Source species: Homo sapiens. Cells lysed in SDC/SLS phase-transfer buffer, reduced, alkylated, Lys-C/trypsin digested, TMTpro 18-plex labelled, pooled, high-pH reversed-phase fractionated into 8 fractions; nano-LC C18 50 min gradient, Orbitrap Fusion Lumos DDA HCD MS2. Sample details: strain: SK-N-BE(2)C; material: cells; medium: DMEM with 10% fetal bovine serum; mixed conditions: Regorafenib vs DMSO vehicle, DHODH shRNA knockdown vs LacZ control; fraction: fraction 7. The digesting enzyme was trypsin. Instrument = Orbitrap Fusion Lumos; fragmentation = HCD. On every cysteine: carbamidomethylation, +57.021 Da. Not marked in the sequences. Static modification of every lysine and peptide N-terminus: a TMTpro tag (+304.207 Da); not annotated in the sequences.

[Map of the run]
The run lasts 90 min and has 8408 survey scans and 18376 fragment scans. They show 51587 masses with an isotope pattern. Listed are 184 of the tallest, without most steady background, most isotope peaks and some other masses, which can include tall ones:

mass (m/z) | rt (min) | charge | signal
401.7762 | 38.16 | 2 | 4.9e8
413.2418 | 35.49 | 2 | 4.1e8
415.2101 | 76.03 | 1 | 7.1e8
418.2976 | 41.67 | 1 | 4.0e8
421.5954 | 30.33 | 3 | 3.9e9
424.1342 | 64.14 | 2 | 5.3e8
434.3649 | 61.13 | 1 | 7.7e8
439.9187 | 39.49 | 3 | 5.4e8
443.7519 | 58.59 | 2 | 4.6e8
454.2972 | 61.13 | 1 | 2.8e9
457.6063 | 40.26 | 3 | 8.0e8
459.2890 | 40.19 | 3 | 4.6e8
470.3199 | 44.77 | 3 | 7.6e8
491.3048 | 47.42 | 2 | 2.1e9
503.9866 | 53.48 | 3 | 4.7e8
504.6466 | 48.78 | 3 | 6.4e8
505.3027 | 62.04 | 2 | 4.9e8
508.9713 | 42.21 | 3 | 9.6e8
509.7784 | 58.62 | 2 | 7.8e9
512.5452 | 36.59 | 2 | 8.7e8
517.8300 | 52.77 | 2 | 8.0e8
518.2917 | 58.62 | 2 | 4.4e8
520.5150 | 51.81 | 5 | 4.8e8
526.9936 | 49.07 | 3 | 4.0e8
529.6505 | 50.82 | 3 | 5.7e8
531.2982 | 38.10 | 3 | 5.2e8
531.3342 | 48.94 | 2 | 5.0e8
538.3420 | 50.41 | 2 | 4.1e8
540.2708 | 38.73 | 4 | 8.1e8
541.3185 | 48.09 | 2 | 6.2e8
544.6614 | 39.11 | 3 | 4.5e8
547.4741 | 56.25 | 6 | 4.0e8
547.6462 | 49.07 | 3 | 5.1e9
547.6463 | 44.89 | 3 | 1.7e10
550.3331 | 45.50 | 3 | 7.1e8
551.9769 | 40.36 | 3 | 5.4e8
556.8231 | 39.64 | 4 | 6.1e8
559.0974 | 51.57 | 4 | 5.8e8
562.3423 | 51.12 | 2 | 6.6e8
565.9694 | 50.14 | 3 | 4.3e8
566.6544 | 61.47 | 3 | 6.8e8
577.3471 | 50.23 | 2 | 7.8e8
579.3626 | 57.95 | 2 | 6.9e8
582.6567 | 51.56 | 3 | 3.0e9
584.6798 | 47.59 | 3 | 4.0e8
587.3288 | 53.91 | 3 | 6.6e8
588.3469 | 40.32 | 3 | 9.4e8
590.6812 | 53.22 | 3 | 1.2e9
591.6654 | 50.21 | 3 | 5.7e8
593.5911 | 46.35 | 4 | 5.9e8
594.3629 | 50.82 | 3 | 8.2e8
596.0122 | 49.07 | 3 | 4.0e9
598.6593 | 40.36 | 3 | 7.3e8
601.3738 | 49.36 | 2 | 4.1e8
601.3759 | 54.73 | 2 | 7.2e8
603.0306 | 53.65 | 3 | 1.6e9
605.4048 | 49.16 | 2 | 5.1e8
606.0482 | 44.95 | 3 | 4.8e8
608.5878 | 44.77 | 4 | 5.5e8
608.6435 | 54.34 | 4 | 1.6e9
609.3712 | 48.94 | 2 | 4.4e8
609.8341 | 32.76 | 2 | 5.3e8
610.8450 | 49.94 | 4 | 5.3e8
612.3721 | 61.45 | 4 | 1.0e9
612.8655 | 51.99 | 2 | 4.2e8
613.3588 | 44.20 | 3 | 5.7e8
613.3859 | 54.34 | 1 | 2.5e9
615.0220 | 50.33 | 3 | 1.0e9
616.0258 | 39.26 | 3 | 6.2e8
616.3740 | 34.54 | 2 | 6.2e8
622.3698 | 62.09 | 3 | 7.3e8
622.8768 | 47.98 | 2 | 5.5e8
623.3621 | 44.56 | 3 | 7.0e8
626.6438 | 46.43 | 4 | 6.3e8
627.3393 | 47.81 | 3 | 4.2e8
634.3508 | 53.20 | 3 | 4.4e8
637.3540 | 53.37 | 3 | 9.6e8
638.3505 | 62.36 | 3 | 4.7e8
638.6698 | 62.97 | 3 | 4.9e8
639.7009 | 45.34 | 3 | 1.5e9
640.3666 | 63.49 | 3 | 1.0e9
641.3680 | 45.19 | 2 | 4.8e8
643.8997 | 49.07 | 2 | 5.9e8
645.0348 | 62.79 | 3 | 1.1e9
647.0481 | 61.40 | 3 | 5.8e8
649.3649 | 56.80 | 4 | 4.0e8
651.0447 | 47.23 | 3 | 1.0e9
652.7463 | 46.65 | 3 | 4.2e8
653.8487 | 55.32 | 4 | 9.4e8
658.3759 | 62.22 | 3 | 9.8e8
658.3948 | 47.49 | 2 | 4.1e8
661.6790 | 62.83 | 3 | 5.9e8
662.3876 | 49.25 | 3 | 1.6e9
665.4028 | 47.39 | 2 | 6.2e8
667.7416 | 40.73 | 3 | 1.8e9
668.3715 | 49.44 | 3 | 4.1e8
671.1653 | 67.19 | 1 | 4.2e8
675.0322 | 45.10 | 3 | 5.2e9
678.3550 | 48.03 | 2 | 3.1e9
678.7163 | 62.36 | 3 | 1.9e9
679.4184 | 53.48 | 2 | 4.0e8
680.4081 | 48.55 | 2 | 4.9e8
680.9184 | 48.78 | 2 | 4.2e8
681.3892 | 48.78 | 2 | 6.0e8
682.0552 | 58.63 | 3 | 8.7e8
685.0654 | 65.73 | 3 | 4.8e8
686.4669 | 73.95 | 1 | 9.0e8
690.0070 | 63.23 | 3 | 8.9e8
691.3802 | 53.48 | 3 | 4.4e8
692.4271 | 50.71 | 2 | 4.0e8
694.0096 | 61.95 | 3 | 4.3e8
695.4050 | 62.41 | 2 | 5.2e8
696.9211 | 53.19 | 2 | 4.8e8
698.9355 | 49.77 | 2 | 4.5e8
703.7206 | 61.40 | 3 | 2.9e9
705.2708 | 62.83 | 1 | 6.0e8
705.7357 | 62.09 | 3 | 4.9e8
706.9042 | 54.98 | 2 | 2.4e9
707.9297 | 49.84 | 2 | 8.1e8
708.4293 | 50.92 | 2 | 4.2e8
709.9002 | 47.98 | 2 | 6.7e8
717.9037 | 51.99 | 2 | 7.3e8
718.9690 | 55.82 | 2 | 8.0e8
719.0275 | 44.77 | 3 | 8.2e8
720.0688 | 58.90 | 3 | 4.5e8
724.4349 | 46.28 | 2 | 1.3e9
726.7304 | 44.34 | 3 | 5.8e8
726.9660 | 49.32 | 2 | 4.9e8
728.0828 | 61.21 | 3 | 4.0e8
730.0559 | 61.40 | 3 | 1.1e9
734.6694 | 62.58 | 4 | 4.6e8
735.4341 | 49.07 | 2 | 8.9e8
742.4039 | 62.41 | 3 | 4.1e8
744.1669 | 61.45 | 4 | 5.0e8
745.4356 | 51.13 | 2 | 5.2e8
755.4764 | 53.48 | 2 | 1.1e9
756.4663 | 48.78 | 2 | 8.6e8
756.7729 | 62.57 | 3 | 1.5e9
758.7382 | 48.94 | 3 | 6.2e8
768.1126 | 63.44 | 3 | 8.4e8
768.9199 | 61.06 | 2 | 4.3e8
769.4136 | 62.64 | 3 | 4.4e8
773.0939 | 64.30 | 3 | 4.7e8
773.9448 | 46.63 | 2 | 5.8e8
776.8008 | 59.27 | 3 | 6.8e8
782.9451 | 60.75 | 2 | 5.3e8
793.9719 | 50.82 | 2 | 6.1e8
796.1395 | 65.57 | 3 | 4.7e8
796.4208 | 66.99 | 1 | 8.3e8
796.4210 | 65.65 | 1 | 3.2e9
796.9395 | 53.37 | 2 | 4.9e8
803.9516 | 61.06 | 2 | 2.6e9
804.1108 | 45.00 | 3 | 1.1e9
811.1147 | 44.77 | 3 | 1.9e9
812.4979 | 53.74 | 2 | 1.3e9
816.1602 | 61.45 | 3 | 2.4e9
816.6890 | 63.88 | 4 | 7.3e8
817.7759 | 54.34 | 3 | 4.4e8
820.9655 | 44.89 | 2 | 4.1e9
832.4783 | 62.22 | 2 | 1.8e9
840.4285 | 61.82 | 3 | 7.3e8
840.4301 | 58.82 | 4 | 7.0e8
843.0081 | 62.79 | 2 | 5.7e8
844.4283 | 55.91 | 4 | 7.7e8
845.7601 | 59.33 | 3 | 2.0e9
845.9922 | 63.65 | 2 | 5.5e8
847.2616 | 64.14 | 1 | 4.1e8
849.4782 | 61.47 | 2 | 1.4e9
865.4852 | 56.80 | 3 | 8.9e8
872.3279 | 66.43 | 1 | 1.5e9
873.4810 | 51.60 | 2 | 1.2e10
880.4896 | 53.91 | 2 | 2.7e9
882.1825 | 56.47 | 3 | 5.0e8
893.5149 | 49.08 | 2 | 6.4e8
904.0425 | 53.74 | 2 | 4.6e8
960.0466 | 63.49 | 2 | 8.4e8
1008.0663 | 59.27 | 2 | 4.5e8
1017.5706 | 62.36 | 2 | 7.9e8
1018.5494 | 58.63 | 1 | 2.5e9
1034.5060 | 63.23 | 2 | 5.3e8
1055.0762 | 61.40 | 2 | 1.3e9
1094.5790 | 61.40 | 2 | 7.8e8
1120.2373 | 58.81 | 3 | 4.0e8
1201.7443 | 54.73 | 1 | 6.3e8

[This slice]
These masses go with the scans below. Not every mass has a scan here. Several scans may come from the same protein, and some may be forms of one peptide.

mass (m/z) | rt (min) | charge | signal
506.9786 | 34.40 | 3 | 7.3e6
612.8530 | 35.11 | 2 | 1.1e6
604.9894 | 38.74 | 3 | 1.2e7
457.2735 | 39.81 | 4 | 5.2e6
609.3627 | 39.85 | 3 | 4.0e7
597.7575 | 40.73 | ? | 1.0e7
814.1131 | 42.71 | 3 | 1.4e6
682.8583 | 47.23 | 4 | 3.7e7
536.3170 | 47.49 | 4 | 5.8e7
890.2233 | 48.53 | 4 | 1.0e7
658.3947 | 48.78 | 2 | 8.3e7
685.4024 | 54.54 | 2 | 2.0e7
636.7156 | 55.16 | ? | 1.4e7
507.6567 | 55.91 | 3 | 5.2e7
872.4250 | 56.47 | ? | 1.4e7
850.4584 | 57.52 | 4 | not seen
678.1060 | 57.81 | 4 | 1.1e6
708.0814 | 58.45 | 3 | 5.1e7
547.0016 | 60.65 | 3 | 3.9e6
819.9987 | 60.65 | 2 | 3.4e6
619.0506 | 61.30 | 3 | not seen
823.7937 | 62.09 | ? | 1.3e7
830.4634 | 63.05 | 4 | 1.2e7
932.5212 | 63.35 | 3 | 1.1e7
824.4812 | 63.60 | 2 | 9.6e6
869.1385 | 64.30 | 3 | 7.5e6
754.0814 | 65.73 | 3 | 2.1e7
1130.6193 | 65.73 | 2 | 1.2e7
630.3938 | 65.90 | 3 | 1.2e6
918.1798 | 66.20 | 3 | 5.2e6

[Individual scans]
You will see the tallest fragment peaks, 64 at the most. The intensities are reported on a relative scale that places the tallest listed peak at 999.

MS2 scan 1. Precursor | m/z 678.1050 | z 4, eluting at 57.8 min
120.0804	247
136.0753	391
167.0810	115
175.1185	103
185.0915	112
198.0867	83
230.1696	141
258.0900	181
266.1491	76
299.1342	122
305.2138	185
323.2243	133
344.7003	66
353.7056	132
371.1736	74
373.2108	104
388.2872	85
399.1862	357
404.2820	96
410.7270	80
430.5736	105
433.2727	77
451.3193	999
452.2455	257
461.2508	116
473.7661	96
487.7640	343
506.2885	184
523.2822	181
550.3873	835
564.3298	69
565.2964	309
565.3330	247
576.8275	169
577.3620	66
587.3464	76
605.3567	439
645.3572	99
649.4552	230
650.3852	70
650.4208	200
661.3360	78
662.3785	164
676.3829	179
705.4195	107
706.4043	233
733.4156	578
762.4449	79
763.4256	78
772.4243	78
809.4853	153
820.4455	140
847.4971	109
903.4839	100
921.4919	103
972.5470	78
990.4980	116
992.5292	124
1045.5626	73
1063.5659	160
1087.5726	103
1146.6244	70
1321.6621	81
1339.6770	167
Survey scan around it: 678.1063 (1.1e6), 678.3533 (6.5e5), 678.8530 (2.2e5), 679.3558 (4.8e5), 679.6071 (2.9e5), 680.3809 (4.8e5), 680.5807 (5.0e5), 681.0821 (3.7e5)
Rank 1: NSVTGGTAAFEPSVDYCVVK (confidence 99%)
Identified fragments:
451.3193 y1
550.3873 y2
605.3567 b3
136.0753 immonium Y
399.1862 internal-PSVD
120.0804 immonium F
706.4043 b4
649.4552 y3
305.2138 tag ion
506.2885 b2
1339.6770 b11
1063.5659 b9
809.4853 y4
820.4455 b6
992.5292 b8
167.0810 internal-PS-H2O
185.0915 internal-PS
1087.5726 y6
921.4919 b7
903.4839 b7-H2O
1321.6621 b11-H2O
972.5470 y5
763.4256 b5
587.3464 b3-H2O
1045.5626 b9-H2O
577.3620 a3

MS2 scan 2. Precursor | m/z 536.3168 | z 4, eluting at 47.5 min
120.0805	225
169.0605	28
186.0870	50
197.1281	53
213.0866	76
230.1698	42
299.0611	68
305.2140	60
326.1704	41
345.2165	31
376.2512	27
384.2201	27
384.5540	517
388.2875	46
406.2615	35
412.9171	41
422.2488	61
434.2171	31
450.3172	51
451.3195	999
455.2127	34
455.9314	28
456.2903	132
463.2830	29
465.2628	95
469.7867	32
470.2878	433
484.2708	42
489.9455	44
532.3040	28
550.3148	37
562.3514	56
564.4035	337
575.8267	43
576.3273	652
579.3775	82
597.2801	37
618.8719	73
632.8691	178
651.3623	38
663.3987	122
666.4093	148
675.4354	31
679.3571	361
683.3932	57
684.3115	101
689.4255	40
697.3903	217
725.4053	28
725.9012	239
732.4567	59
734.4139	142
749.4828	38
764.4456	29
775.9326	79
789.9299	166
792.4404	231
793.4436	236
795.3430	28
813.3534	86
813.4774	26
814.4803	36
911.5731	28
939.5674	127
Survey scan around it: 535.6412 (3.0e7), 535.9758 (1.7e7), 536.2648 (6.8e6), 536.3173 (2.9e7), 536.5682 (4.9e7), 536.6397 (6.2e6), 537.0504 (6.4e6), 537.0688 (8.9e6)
Rank 1: LRDLHPDLEGQLK (confidence 99%)
Identified fragments:
451.3195 y1
576.3273 b7++
384.5540 b7+++
470.2878 b5++
564.4035 y2
725.9012 b10++
697.3903 b9++
632.8691 b8++
789.9299 b11++
939.5674 b5
465.2628 b9+++
775.9326 y11-H2O++
213.0866 internal-PD
422.2488 b8+++
305.2140 tag ion
732.4567 y4-NH3
186.0870 internal-GQ
484.2708 b10+++
326.1704 internal-PDL
689.4255 b3
749.4828 y4
455.2127 internal-PDLE
345.2165 b3++
675.4354 y3-NH3
911.5731 a5

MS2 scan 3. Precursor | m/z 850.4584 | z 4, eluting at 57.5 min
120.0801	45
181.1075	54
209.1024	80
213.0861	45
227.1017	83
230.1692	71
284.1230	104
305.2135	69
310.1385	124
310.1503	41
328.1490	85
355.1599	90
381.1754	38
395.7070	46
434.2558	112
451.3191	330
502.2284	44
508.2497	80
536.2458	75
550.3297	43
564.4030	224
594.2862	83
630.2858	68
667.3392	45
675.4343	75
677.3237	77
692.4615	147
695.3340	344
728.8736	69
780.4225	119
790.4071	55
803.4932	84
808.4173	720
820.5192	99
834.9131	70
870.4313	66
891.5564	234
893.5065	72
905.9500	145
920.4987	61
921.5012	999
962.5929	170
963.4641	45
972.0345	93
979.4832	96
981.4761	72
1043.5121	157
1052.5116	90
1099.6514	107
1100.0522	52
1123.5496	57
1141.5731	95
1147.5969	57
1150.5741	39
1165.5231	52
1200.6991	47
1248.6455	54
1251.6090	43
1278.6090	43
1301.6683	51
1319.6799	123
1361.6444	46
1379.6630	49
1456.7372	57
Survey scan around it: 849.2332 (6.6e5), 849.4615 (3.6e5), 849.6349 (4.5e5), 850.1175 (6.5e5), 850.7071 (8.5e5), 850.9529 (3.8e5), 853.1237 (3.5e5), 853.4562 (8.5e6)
Rank 1: ECTLLPETAHPDAAFQLTHAAQQLK (confidence 90%)
Identified fragments:
921.5012 b5
808.4173 b4
695.3340 b3
451.3191 y1
891.5564 y5
564.4030 y2
962.5929 y6
1043.5121 b16++
692.4615 y3
905.9500 b14++
310.1385 internal-PET-H2O
1319.6799 b9
780.4225 a4
434.2558 b1
1099.6514 y7
284.1230 internal-PDA
820.5192 y4
979.4832 b15++
1141.5731 b18-H2O++
972.0345 y15++
355.1599 internal-PDAA
328.1490 internal-PET
803.4932 y4-NH3
594.2862 b2
227.1017 internal-PE
209.1024 internal-AH
677.3237 b3-H2O
536.2458 internal-PETAH
675.4343 y3-NH3
893.5065 a5
834.9131 b12++
305.2135 tag ion
728.8736 b10++
630.2858 internal-PDAAFQ
870.4313 b13++
1147.5969 b7
1456.7372 b10
790.4071 b4-H2O
181.1075 internal-AH-CO
1248.6455 b8
1100.0522 b17++
1301.6683 b9-H2O
1200.6991 y8
120.0801 immonium F
667.3392 a3
213.0861 internal-PD
502.2284 internal-PDAAF
550.3297 y7++
310.1503 internal-TAH
1150.5741 b18++

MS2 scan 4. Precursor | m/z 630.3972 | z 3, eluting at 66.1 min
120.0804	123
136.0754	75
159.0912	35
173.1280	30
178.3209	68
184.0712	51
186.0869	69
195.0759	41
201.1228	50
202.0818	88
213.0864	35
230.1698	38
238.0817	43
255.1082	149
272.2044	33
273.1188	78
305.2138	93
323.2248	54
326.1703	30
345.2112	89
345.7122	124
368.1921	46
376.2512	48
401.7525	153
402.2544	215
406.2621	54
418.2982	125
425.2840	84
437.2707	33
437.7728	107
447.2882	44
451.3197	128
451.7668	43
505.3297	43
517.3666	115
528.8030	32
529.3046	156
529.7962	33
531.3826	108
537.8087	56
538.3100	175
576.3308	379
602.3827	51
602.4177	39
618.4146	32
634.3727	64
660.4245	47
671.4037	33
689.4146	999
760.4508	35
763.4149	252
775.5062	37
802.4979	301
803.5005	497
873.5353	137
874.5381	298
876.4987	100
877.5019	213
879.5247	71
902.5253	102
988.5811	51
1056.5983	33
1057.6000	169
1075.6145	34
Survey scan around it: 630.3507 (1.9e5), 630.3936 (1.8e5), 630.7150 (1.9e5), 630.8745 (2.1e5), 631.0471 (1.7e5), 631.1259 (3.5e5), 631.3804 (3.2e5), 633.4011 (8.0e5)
Rank 1: LALYNLLAYVK (confidence 50%)
Identified fragments:
451.3197 y1
418.2982 b1
305.2138 tag ion
136.0754 immonium Y
879.5247 b5
602.4177 b3

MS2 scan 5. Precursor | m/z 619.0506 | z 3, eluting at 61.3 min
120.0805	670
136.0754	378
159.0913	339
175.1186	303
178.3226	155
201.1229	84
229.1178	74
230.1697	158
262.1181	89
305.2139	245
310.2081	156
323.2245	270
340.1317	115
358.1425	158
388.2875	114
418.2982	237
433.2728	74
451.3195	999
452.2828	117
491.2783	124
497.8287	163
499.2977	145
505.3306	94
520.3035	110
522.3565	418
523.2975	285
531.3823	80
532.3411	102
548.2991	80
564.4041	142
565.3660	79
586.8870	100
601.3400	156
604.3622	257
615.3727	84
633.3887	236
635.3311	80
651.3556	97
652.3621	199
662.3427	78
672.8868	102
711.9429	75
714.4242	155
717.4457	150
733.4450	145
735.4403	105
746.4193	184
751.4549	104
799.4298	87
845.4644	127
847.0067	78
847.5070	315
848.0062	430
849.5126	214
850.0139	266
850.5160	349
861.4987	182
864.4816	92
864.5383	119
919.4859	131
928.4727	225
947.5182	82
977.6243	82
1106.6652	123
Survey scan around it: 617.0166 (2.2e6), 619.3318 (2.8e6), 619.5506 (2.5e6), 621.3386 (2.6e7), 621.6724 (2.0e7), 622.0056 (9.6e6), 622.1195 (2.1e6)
Rank 1: QSLVELLIRPVQR (confidence 99%)
Identified fragments:
175.1186 y1
305.2139 tag ion
633.3887 b3
861.4987 b5
497.8287 y8++
499.2977 y4
1106.6652 y9-NH3
864.5383 y7-NH3
520.3035 b2
751.4549 y6-NH3
615.3727 b3-H2O
977.6243 y8-NH3
711.9429 y12++
433.2728 b1

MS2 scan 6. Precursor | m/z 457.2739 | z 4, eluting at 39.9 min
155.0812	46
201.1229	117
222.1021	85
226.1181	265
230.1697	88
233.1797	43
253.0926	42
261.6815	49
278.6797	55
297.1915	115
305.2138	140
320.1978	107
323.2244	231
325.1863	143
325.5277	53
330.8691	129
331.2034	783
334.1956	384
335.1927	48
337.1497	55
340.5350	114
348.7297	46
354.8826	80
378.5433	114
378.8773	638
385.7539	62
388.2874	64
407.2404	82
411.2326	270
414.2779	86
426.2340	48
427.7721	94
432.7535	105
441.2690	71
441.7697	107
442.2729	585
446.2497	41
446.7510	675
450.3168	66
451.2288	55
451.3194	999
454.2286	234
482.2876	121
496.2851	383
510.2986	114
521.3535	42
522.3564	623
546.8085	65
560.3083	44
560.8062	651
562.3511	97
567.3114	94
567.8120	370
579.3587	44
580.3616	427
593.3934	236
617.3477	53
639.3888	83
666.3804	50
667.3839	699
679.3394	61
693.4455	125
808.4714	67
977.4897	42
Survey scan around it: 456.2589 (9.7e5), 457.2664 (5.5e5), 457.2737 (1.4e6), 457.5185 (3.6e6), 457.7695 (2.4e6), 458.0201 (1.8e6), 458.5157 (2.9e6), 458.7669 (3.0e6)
Rank 1: HPQPGAVELAAK (confidence 99%)
Identified fragments:
451.3194 y1
667.3839 b3
446.7510 b6++
560.8062 b8++
522.3564 y2
442.2729 b1
334.1956 b3++
496.2851 b7++
411.2326 b5++
226.1181 internal-PQ
593.3934 y3
454.2286 internal-PGAVE
325.1863 b3-H2O++
305.2138 tag ion
567.3114 internal-PGAVEL
414.2779 a1
639.3888 a3
451.2288 internal-PQPGA
617.3477 b9++
261.6815 y2++
155.0812 internal-PG

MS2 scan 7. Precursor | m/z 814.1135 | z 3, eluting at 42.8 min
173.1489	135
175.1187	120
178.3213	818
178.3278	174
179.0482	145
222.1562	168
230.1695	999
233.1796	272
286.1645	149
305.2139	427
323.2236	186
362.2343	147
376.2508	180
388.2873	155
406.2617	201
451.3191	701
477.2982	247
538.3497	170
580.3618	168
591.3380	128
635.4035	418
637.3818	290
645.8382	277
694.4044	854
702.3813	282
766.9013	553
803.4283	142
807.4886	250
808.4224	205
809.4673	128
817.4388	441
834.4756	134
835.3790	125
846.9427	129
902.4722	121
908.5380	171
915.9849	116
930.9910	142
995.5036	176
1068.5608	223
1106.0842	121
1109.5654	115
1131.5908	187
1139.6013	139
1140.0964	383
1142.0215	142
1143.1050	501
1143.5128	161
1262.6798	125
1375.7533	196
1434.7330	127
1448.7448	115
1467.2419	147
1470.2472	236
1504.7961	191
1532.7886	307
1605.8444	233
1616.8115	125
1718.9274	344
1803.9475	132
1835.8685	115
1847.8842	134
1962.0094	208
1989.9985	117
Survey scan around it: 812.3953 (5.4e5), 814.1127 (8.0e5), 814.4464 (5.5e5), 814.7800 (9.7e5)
Rank 1: ASQSRPNSSALETLGGEK (confidence 99%)
Identified fragments:
694.4044 y4
451.3191 y1
766.9013 b12++
305.2139 tag ion
1532.7886 b12
637.3818 y3
702.3813 b11++
645.8382 b10++
807.4886 y5
1962.0094 a17
808.4224 b13-H2O++
1504.7961 a12
376.2508 b1
995.5036 b17++
908.5380 y6
580.3618 y2
930.9910 b16++
834.4756 b5
1803.9475 b15
591.3380 b3
1616.8115 b13-NH3
902.4722 b15++
1989.9985 b17

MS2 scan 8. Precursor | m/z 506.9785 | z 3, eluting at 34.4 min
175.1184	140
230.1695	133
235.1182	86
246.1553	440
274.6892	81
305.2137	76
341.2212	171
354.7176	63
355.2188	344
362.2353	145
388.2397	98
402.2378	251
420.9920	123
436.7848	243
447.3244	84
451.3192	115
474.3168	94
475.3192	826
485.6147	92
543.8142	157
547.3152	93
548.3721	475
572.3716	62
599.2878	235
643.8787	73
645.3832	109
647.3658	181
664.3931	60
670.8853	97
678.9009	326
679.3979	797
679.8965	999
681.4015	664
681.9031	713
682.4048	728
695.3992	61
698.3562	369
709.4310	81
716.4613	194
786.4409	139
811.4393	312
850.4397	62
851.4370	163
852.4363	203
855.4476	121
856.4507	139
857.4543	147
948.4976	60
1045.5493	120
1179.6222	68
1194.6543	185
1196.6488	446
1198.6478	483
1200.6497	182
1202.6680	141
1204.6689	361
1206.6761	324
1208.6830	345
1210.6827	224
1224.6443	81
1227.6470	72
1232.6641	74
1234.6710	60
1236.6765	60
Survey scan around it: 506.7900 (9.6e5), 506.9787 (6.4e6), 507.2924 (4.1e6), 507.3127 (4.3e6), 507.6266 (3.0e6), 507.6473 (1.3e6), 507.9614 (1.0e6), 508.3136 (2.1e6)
Rank 1: GLGDRPAPK (confidence 99%)
Identified fragments:
475.3192 b2
548.3721 y2
402.2378 b5++
436.7848 y5++
716.4613 y4
647.3658 b4
362.2353 b1
786.4409 b5-NH3
451.3192 y1
447.3244 a2
274.6892 y2++
305.2137 tag ion
Probably co-isolated: GIPHLVTHDAR, 3+, precursor 507.29. Ions: y1 175.1184, y2 246.1553, b3 572.3716, y5 599.2878, y6 698.3562, b4 709.4310, y7 811.4393, y8 948.4976, y9 1045.5493

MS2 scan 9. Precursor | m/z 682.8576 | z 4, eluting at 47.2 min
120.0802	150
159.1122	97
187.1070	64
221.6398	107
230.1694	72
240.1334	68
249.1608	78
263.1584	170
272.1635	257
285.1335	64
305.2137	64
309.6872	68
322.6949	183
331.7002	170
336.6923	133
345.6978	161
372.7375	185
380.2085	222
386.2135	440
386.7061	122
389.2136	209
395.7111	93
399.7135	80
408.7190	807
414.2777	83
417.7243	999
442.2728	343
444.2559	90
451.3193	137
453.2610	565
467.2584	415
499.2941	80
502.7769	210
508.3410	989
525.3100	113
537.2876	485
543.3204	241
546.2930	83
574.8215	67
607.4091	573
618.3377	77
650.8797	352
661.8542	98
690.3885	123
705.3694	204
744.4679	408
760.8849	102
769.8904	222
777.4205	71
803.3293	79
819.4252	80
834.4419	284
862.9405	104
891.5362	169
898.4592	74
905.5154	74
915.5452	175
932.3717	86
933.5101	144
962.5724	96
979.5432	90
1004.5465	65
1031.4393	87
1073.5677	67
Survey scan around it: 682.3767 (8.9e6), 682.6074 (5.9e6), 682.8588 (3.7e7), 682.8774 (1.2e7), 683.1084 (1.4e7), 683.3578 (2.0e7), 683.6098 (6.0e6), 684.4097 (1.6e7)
Rank 1: HTFSGVASVESSSGEAFHVGK (confidence 99%)
Identified fragments:
417.7243 b5++
508.3410 y2
408.7190 b5-H2O++
607.4091 y3
537.2876 b8-H2O++
467.2584 b6++
744.4679 y4
442.2728 b1
834.4419 b5
272.1635 b2++
543.3204 b2
380.2085 b4-H2O++
769.8904 y12++
502.7769 b7++
389.2136 b4++
705.3694 y11++
372.7375 y4++
263.1584 b2-H2O++
891.5362 y5
345.6978 b3++
120.0802 immonium F
933.5101 b6
451.3193 y1
336.6923 b3-H2O++
690.3885 b3
525.3100 b2-H2O
221.6398 b1++
862.9405 y14++
760.8849 y12-H2O++
661.8542 y10++
159.1122 internal-SV-CO
962.5724 y6
546.2930 b8++
414.2777 a1
819.4252 y13++
618.3377 y9++
905.5154 a6
898.4592 y15++
777.4205 b4
574.8215 y8++
1073.5677 b8-H2O
1004.5465 b7
187.1070 internal-SV
285.1335 internal-FH
305.2137 tag ion

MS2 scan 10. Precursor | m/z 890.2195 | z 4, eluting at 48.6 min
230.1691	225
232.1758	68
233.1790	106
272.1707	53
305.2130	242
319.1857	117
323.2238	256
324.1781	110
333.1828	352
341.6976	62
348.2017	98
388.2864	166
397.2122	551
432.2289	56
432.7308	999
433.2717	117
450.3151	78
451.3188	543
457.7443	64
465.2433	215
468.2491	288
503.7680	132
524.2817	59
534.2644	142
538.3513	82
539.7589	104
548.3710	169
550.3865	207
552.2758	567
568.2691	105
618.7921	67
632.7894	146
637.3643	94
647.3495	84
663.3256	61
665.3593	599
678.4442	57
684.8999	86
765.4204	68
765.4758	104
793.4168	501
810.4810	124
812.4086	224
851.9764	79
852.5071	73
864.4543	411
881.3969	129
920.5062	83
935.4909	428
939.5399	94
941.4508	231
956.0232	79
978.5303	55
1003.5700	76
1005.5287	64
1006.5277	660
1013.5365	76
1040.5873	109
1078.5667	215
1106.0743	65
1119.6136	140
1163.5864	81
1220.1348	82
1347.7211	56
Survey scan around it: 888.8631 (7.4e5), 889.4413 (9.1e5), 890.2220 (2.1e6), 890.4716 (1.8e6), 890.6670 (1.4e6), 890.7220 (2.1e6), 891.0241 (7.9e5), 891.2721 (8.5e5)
Rank 1: unknown

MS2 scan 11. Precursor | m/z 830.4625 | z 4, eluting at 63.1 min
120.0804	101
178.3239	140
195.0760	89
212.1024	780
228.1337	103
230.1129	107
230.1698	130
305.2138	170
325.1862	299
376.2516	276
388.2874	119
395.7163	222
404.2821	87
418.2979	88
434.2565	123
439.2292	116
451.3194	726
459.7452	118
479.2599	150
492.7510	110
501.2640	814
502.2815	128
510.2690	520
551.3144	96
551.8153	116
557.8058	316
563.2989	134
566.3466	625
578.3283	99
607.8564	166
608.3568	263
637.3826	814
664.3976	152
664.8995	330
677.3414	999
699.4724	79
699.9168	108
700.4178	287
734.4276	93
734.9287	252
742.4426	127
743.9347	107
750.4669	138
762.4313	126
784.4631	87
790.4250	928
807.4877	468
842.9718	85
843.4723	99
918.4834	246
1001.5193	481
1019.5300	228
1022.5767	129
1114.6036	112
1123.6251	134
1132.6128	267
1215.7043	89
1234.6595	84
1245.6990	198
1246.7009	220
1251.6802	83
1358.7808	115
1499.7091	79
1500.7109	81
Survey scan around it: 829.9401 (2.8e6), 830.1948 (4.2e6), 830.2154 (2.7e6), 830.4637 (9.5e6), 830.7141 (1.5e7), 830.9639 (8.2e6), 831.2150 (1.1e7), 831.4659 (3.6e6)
Rank 1: EENIQTLLINPNIATVQTSQGLADK (confidence 99%)
Identified fragments:
677.3414 b3
790.4250 b4
637.3826 y3
212.1024 internal-NP
451.3194 y1
566.3466 y2
1001.5193 b6-H2O
807.4877 y5
325.1862 internal-INP
1132.6128 b7
918.4834 b5
1019.5300 b6
1246.7009 b8 isotope
1245.6990 b8
305.2138 tag ion
750.4669 y4
563.2989 b2
1123.6251 y8
1022.5767 y7
762.4313 a4
434.2565 b1
439.2292 internal-INPN
1358.7808 b9
1114.6036 b7-H2O
230.1129 internal-QT
228.1337 internal-NI
1234.6595 y9-NH3
1251.6802 y9

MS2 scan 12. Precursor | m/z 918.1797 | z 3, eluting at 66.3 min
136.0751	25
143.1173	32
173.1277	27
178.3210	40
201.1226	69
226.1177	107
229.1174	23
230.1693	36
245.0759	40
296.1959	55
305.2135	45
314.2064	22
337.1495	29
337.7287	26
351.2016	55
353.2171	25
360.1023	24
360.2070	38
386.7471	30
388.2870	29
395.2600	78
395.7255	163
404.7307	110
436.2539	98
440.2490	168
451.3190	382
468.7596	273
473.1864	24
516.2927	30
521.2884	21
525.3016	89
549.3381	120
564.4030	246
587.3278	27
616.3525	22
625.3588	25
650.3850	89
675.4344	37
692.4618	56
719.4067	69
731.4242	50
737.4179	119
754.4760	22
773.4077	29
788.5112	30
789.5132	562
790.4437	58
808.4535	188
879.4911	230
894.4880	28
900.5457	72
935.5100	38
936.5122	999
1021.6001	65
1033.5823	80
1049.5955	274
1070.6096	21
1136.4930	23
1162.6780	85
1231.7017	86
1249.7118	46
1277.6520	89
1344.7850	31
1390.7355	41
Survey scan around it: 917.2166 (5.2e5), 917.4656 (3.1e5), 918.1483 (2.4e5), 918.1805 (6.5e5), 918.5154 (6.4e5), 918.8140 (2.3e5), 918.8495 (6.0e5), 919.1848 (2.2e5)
Rank 1: MITSAAGIISLLDEDEPQLK (confidence 99%)
Identified fragments:
936.5122 b7
789.5132 y4
451.3190 y1
1049.5955 b8
564.4030 y2
879.4911 b6
808.4535 b5
549.3381 b2
737.4179 b4
226.1177 internal-PQ
436.2539 b1
650.3850 b3
1277.6520 y8
1231.7017 b10-H2O
1162.6780 b9
1033.5823 y6
395.2600 y4++
900.5457 y5-H2O
719.4067 b4-H2O
201.1226 internal-IS
1021.6001 a8
790.4437 b5-H2O
692.4618 y3
296.1959 internal-IIS-H2O
1249.7118 b10
305.2135 tag ion
1390.7355 y9
245.0759 internal-DE
675.4344 y3-NH3
1344.7850 b11-H2O
386.7471 y4-NH3++
173.1277 internal-IS-CO
360.1023 internal-DED
473.1864 internal-LDED
229.1174 internal-LD
314.2064 internal-IIS

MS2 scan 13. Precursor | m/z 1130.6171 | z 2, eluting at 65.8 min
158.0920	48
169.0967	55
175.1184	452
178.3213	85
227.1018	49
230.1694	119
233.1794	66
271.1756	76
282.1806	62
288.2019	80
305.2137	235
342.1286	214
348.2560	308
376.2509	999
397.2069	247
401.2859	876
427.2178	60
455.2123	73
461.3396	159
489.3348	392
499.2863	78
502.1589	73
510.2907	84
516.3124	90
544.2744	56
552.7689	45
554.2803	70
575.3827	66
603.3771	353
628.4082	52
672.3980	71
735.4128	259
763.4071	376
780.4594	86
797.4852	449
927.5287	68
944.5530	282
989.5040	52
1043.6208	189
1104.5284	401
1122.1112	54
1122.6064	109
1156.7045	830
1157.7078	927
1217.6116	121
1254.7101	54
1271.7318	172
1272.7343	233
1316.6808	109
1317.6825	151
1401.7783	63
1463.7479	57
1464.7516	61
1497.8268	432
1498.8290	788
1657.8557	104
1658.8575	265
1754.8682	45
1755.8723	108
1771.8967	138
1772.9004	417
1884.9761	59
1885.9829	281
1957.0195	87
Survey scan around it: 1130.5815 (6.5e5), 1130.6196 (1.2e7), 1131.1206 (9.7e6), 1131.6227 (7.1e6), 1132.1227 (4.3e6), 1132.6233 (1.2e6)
Rank 1: AINCPEDIVFPALDILR (confidence 99%)
Identified fragments:
376.2509 b1
1157.7078 y10 isotope
401.2859 y3
1156.7045 y10
175.1184 y1
797.4852 y7
1497.8268 y13
1104.5284 b7
489.3348 b2
763.4071 b4
603.3771 b3
348.2560 a1
944.5530 y8
735.4128 a4
397.2069 internal-PALD
305.2137 tag ion
1272.7343 y11 isotope
342.1286 internal-PED
1043.6208 y9
1271.7318 y11
461.3396 a2
1317.6825 b9 isotope
1771.8967 y15
1217.6116 b8
1316.6808 b9
1122.6064 precursor-NH3++ isotope
1657.8557 y14
516.3124 y4
780.4594 y7-NH3
510.2907 internal-PALDI
288.2019 y2
499.2863 y4-NH3
271.1756 y2-NH3
502.1589 internal-CPED
455.2123 internal-PEDI
554.2803 internal-PEDIV
927.5287 y8-NH3
575.3827 a3
282.1806 internal-PAL
1464.7516 b10 isotope
1884.9761 y16
1463.7479 b10
169.0967 internal-PA
1254.7101 y11-NH3
1122.1112 precursor-NH3++
989.5040 b6
227.1018 internal-PE
158.0920 y1-NH3
1754.8682 y15-NH3

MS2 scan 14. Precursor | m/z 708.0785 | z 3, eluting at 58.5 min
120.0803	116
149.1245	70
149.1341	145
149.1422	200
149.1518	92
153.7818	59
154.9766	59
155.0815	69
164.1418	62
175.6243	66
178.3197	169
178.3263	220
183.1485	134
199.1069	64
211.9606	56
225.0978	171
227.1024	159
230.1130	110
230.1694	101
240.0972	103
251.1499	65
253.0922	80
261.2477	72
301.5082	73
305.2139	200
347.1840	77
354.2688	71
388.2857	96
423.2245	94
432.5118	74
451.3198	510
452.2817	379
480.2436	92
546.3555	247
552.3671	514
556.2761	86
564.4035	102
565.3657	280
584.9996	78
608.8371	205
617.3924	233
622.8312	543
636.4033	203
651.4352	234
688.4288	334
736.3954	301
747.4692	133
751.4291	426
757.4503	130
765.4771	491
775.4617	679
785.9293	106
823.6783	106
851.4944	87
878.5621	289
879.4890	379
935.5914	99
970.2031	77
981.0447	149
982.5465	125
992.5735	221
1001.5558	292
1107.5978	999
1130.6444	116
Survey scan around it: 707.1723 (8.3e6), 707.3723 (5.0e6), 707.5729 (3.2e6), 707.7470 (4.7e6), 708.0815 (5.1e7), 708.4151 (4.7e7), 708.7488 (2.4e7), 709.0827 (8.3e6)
Rank 1: FIADQLDHLNVTK (confidence 90%)
Identified fragments:
1107.5978 b7
622.8312 b8++
552.3671 y2
451.3198 y1
765.4771 y4
751.4291 b4
879.4890 b5
452.2817 b1
736.3954 b10++
878.5621 y5
565.3657 b2
651.4352 y3
992.5735 b6
636.4033 b3
305.2139 tag ion
225.0978 internal-DH-CO
747.4692 y4-H2O
1130.6444 y7
120.0803 immonium F
785.9293 b11++
851.4944 a5
253.0922 internal-DH
251.1499 internal-HL

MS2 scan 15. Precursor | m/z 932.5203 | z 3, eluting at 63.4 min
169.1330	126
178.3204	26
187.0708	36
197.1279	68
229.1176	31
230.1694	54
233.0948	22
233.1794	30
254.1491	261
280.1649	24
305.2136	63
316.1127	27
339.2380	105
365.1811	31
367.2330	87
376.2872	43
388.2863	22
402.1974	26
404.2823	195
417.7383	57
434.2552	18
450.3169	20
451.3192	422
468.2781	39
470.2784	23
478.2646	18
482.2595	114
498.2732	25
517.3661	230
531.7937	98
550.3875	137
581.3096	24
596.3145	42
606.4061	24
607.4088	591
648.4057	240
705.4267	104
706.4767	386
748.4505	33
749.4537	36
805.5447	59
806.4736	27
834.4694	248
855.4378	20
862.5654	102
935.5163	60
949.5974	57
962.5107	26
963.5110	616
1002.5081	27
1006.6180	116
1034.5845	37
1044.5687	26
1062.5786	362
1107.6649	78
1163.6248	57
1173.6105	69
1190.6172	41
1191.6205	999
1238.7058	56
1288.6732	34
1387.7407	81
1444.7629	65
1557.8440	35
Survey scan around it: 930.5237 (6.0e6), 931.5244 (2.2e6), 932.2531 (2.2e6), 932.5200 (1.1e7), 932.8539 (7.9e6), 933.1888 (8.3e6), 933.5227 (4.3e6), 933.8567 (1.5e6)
Rank 1: VIMGEEVEPVGLMTGSGVVGVK (confidence 99%)
Identified fragments:
1191.6205 b8
963.5110 b6
607.4088 y3
451.3192 y1
706.4767 y4
1062.5786 b7
254.1491 internal-PVG
834.4694 b5
648.4057 b3
517.3661 b2
404.2823 b1
550.3875 y2
169.1330 internal-PV-CO
1006.6180 y8
705.4267 b4
862.5654 y6
367.2330 internal-PVGL
1387.7407 b10
1107.6649 y9
1173.6105 b8-H2O
197.1279 internal-PV
1444.7629 b11
305.2136 tag ion
935.5163 a6
805.5447 y5
1163.6248 a8
949.5974 y7
1238.7058 y10
376.2872 a1
1034.5845 a7
187.0708 internal-GE
1557.8440 b12
1288.6732 b9
229.1176 internal-EV
806.4736 a5
316.1127 internal-GEE
1044.5687 b7-H2O
498.2732 internal-PVGLM
233.0948 internal-MT

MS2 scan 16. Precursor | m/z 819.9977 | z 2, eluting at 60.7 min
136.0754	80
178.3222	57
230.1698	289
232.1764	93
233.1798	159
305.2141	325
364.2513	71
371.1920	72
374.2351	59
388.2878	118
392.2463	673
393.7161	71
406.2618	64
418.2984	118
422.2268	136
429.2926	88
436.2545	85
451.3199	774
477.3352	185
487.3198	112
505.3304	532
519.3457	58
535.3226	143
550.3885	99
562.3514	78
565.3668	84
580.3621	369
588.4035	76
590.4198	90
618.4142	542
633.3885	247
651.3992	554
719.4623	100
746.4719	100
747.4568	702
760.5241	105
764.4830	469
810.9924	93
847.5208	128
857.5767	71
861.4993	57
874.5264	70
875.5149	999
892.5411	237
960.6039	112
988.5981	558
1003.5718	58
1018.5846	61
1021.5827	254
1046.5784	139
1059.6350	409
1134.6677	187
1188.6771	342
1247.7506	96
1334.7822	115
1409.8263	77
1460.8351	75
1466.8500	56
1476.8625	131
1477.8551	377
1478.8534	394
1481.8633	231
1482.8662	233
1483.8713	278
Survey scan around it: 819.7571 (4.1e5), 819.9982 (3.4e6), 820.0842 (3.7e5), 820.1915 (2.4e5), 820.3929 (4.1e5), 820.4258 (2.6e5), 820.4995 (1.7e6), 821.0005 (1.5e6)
Rank 1: SILEQLAEK (confidence 99%)
Identified fragments:
875.5149 b5
451.3199 y1
747.4568 b4
392.2463 b1
988.5981 b6
651.3992 y3
618.4142 b3
505.3304 b2
764.4830 y4
1059.6350 b7
580.3621 y2
1188.6771 b8
305.2141 tag ion
1021.5827 y6
633.3885 y3-H2O
892.5411 y5
1134.6677 y7
477.3352 a2
847.5208 a5
960.6039 a6
487.3198 b2-H2O
746.4719 y4-H2O
719.4623 a4
1247.7506 y8
810.9924 precursor-H2O++
590.4198 a3
562.3514 y2-H2O
371.1920 internal-LEQ
364.2513 a1
874.5264 y5-H2O
374.2351 y4-NH3++
1003.5718 y6-H2O

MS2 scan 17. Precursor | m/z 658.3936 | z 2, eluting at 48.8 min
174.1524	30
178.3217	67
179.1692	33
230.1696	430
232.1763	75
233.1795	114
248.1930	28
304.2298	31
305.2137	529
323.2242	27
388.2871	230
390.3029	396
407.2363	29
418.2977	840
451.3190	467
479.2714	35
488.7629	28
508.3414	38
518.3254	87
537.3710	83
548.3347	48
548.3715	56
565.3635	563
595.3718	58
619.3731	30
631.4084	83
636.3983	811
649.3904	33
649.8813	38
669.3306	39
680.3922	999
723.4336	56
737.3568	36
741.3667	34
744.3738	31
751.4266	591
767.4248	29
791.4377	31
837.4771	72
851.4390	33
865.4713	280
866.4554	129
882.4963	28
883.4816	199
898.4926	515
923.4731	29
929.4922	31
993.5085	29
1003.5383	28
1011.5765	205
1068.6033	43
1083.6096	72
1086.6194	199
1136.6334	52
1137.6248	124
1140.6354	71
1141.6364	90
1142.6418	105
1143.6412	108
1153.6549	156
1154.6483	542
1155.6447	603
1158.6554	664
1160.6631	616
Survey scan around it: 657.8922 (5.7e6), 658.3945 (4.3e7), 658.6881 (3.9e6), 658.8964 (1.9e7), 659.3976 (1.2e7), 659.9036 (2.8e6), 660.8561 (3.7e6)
Rank 1: LAFDGGK (confidence 70%)
Identified fragments:
680.3922 y4
418.2977 b1
636.3983 b3
751.4266 b4
565.3635 y3
305.2137 tag ion
898.4926 y6
451.3190 y1
390.3029 a1
865.4713 b6
837.4771 a6
723.4336 a4
548.3347 y3-NH3
508.3414 y2
649.8813 precursor-NH3++
649.3904 precursor-H2O++

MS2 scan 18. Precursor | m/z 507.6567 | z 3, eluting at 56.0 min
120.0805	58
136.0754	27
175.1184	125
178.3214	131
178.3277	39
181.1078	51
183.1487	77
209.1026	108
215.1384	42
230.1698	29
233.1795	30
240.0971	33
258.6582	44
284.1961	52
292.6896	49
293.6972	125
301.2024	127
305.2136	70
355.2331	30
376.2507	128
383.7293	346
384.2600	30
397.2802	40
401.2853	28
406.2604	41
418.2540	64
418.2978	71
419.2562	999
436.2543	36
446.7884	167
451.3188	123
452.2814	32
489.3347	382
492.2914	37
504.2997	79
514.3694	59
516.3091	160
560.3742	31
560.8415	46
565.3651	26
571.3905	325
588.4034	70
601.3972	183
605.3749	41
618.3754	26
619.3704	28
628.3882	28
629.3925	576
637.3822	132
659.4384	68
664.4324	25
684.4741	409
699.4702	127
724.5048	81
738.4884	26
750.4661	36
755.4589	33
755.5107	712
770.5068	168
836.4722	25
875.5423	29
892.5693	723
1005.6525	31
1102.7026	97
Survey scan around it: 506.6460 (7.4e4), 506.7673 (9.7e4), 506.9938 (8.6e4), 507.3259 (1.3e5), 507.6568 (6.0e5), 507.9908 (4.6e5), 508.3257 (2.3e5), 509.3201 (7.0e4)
Rank 1: NPIHAIGLLIR (confidence 99%)
Identified fragments:
419.2562 b1
892.5693 y8
755.5107 y7
629.3925 b3
684.4741 y6
383.7293 b4++
571.3905 y5
601.3972 a3
446.7884 y8++
516.3091 b2
175.1184 y1
209.1026 internal-HA
1102.7026 y10
504.2997 b7++
305.2136 tag ion
514.3694 y4
284.1961 internal-IGL
181.1078 internal-HA-CO
560.8415 b8++
397.2802 internal-IGLL
1005.6525 y9
355.2331 internal-AIGL
384.2600 y3-NH3
875.5423 y8-NH3
401.2853 y3
738.4884 y7-NH3

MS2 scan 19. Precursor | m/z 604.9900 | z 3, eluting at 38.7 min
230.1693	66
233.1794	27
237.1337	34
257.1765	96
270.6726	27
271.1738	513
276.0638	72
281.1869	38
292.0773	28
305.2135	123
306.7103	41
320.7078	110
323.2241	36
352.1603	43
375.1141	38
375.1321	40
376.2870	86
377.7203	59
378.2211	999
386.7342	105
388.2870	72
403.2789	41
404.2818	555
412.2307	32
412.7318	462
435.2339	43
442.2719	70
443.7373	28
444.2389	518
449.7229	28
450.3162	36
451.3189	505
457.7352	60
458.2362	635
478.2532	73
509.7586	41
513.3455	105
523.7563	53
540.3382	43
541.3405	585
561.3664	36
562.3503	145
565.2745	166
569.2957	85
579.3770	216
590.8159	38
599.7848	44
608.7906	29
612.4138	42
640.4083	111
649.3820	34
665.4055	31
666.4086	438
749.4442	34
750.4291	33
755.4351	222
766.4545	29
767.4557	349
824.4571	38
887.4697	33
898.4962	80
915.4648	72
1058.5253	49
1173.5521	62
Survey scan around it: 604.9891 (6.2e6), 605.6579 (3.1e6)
Rank 1: VHVDCMTSQK (confidence 99%)
Identified fragments:
378.2211 b4++
458.2362 b5++
541.3405 b2
404.2818 b1
271.1738 b2++
451.3189 y1
666.4086 y3
767.4557 y4
755.4351 b4
579.3770 y2
565.2745 b7-H2O++
562.3503 y2-NH3
305.2135 tag ion
640.4083 b3
320.7078 b3++
513.3455 a2
376.2870 a1
898.4962 y5
276.0638 internal-DC
915.4648 b5
1173.5521 y7
523.7563 b6++
1058.5253 y6
352.1603 internal-HVD
612.4138 a3
375.1321 internal-VDC
561.3664 y2-H2O
237.1337 internal-HV
749.4442 y4-H2O
649.3820 y3-NH3
887.4697 a5
750.4291 y4-NH3
608.7906 b8-H2O++
292.0773 internal-CM

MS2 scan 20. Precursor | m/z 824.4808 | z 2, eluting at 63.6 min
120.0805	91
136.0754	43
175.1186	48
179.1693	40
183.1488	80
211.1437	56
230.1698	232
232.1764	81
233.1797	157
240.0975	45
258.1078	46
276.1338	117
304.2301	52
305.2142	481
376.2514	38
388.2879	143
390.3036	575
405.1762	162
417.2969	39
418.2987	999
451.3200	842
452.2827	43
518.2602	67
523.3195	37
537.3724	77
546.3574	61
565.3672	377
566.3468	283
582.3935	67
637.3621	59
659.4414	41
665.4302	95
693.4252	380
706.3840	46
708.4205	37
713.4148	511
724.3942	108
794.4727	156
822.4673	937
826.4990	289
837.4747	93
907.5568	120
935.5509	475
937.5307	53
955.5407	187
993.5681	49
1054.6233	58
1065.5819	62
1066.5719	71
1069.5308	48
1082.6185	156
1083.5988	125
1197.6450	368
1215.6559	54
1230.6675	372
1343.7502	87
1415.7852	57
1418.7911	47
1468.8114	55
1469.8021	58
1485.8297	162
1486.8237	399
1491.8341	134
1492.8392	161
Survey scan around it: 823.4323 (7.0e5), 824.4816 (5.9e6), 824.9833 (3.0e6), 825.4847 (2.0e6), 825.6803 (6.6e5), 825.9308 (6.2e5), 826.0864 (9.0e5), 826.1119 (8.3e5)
Rank 1: IFQEIFDK (confidence 99%)
Identified fragments:
418.2987 b1
822.4673 b4
451.3200 y1
390.3036 a1
713.4148 y3
305.2142 tag ion
935.5509 b5
693.4252 b3
565.3672 b2
1230.6675 y7
1197.6450 b7
826.4990 y4
566.3468 y2
955.5407 y5
405.1762 internal-FQE
794.4727 a4
1082.6185 b6
1083.5988 y6
907.5568 a5
276.1338 internal-FQ
665.4302 a3
120.0805 immonium F
537.3724 a2
1066.5719 y6-NH3
518.2602 internal-FQEI
1054.6233 a6
937.5307 y5-H2O
258.1078 internal-QE
240.0975 internal-QE-H2O

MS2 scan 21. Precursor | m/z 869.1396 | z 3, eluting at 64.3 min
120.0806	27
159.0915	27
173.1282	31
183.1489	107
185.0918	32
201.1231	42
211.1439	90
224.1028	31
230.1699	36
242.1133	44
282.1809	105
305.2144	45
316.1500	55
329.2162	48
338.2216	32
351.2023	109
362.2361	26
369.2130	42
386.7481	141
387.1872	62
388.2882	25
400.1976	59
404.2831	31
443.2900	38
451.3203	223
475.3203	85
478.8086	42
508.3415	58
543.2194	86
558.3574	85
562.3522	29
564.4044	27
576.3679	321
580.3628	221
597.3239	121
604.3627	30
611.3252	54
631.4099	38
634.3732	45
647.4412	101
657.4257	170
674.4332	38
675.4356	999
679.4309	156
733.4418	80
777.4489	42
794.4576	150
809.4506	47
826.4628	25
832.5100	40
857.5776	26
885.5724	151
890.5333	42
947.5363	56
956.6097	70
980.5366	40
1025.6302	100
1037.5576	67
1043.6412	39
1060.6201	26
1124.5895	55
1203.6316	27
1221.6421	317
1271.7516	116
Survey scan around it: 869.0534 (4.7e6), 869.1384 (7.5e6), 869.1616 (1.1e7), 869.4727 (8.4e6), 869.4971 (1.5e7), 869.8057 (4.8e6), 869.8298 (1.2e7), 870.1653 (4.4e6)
Rank 1: SELVVDSQMQSIFTDIGK (confidence 90%)
Identified fragments:
451.3203 y1
733.4418 b4
508.3415 y2
947.5363 b6
305.2144 tag ion
634.3732 b3
832.5100 b5
120.0806 immonium F
Probably co-isolated: GLTVPIASIDIPSGWDVEK, 3+, precursor 869.16. Ions: b2 475.3203, b3 576.3679, y2 580.3628, b4 675.4356, y3 679.4309, y4 794.4576, b6 885.5724, b7 956.6097, y5 980.5366, y6 1037.5576, b8 1043.6412, y7 1124.5895, y8 1221.6421, b10 1271.7516

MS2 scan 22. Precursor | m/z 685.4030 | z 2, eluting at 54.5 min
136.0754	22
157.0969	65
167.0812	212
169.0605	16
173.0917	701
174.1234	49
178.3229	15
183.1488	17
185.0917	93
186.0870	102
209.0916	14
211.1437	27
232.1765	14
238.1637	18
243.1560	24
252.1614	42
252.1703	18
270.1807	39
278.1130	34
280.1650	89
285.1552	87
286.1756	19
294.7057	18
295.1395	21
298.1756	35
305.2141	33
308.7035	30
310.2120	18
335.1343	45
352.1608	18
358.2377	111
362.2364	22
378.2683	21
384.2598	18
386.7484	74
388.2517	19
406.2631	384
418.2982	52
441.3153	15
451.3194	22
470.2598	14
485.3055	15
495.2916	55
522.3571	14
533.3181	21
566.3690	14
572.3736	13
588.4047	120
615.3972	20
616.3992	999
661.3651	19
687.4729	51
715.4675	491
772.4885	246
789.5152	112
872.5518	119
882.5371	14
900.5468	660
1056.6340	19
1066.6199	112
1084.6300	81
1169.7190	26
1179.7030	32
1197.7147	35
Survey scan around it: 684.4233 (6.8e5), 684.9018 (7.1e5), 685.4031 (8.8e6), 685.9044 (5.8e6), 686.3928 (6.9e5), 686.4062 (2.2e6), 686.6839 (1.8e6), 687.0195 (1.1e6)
Rank 1: TPIVGQPSIPG (confidence 99%)
Identified fragments:
616.3992 b3
173.0917 y2
900.5468 b6
715.4675 b4
406.2631 b1
772.4885 b5
167.0812 internal-PS-H2O
588.4047 a3
872.5518 a6
1066.6199 b8-H2O
186.0870 internal-GQ
185.0917 internal-PS
280.1650 internal-PSI-H2O
285.1552 internal-VGQ
1084.6300 b8
157.0969 internal-VG
495.2916 internal-PIVGQ
687.4729 a4
270.1807 internal-IVG
1197.7147 b9
298.1756 internal-PSI
305.2141 tag ion
1179.7030 b9-H2O
211.1437 internal-PI
1169.7190 a9
378.2683 a1
286.1756 y3
1056.6340 a8
310.2120 internal-PIV
183.1488 internal-PI-CO
485.3055 b2-H2O
470.2598 y5
882.5371 b6-H2O

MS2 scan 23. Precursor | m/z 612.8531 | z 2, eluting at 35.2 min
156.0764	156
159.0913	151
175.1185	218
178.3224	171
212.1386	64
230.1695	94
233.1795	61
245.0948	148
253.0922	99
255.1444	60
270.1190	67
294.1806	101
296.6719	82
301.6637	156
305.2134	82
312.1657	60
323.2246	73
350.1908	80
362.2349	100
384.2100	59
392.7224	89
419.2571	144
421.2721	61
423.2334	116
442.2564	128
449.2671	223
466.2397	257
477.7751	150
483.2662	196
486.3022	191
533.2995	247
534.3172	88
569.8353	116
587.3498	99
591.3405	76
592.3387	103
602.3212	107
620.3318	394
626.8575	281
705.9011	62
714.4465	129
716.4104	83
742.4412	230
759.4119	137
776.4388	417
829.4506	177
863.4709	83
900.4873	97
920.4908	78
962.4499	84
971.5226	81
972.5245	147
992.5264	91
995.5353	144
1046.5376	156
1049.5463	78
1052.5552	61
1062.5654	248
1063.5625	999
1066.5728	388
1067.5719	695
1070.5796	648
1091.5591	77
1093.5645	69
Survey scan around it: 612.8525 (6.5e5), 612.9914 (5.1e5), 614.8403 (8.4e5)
Rank 1: GSPPVPGGPR (confidence 90%)
Identified fragments:
776.4388 y8
466.2397 y5-NH3
742.4412 b5
449.2671 b2
175.1185 y1
483.2662 y5
759.4119 y8-NH3
714.4465 a5
423.2334 y9-H2O++
294.1806 internal-PPV
362.2349 b1
863.4709 y9
305.2134 tag ion
421.2721 a2
255.1444 y2-NH3
312.1657 y3-NH3

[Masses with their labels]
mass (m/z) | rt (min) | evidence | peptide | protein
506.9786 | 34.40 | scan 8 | GLGDRPAPK | ATAD3A (or a close relative)
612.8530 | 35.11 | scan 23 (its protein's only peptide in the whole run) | GSPPVPGGPR | WIPF1 (rests on one peptide)
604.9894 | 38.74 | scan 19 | VHVDCMTSQK | CAD
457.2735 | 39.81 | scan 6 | HPQPGAVELAAK | CAD
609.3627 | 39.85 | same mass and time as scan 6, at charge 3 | HPQPGAVELAAK | CAD
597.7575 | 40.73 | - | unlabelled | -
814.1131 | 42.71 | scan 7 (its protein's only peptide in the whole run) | ASQSRPNSSALETLGGEK | STK10 (rests on one peptide)
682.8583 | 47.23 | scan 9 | HTFSGVASVESSSGEAFHVGK | AHSG of Bos taurus, a contaminant
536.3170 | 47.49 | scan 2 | LRDLHPDLEGQLK | UGGT1
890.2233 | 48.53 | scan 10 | unlabelled | -
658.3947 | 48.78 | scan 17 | LAFDGGK (uncertain) | -
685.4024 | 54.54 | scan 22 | TPIVGQPSIPG | AHSG of Bos taurus, a contaminant
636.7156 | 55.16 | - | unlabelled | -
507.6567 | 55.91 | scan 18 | NPIHAIGLLIR | NUP160
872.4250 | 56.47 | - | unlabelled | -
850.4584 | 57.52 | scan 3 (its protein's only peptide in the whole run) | ECTLLPETAHPDAAFQLTHAAQQLK | INTS14 (rests on one peptide)
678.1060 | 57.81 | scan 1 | NSVTGGTAAFEPSVDYCVVK | CAD
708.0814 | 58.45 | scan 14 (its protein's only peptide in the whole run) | FIADQLDHLNVTK | MRPL57 (rests on one peptide)
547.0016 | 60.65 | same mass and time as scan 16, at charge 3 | SILEQLAEK | CAD
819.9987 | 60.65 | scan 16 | SILEQLAEK | CAD
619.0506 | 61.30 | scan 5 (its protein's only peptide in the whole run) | QSLVELLIRPVQR | ECT2 (rests on one peptide)
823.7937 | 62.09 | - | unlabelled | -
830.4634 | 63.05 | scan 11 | EENIQTLLINPNIATVQTSQGLADK | CAD
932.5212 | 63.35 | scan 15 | VIMGEEVEPVGLMTGSGVVGVK | CAD
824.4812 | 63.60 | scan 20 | IFQEIFDK | IDH2
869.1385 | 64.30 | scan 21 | SELVVDSQMQSIFTDIGK | NUP160
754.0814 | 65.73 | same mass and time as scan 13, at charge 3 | AINCPEDIVFPALDILR | PLAA
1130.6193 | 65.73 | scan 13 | AINCPEDIVFPALDILR | PLAA
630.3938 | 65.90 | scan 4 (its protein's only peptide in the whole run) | LALYNLLAYVK (uncertain) | IFIT5, if the peptide is right (rests on one peptide)
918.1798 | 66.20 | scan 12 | MITSAAGIISLLDEDEPQLK | PSMD1

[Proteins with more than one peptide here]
- Scans 1, 6, 11, 15, 16 and 19: 6 peptides of Multifunctional protein CAD (CAD, P27708). These scans cover residues 425-449, 720-739, 1241-1262, 1379-1387, 1451-1460 and 2025-2036 of its 2225 residues.
- Scans 9 and 22: 2 peptides of Alpha-2-HS-glycoprotein (AHSG, P12763, Bos taurus), a common contaminant. These scans cover residues 313-344 of its 359 residues.
- Scans 18 and 21: 2 peptides of Nuclear pore complex protein Nup160 (NUP160, Q12769). These scans cover residues 175-192 and 667-677 of its 1436 residues.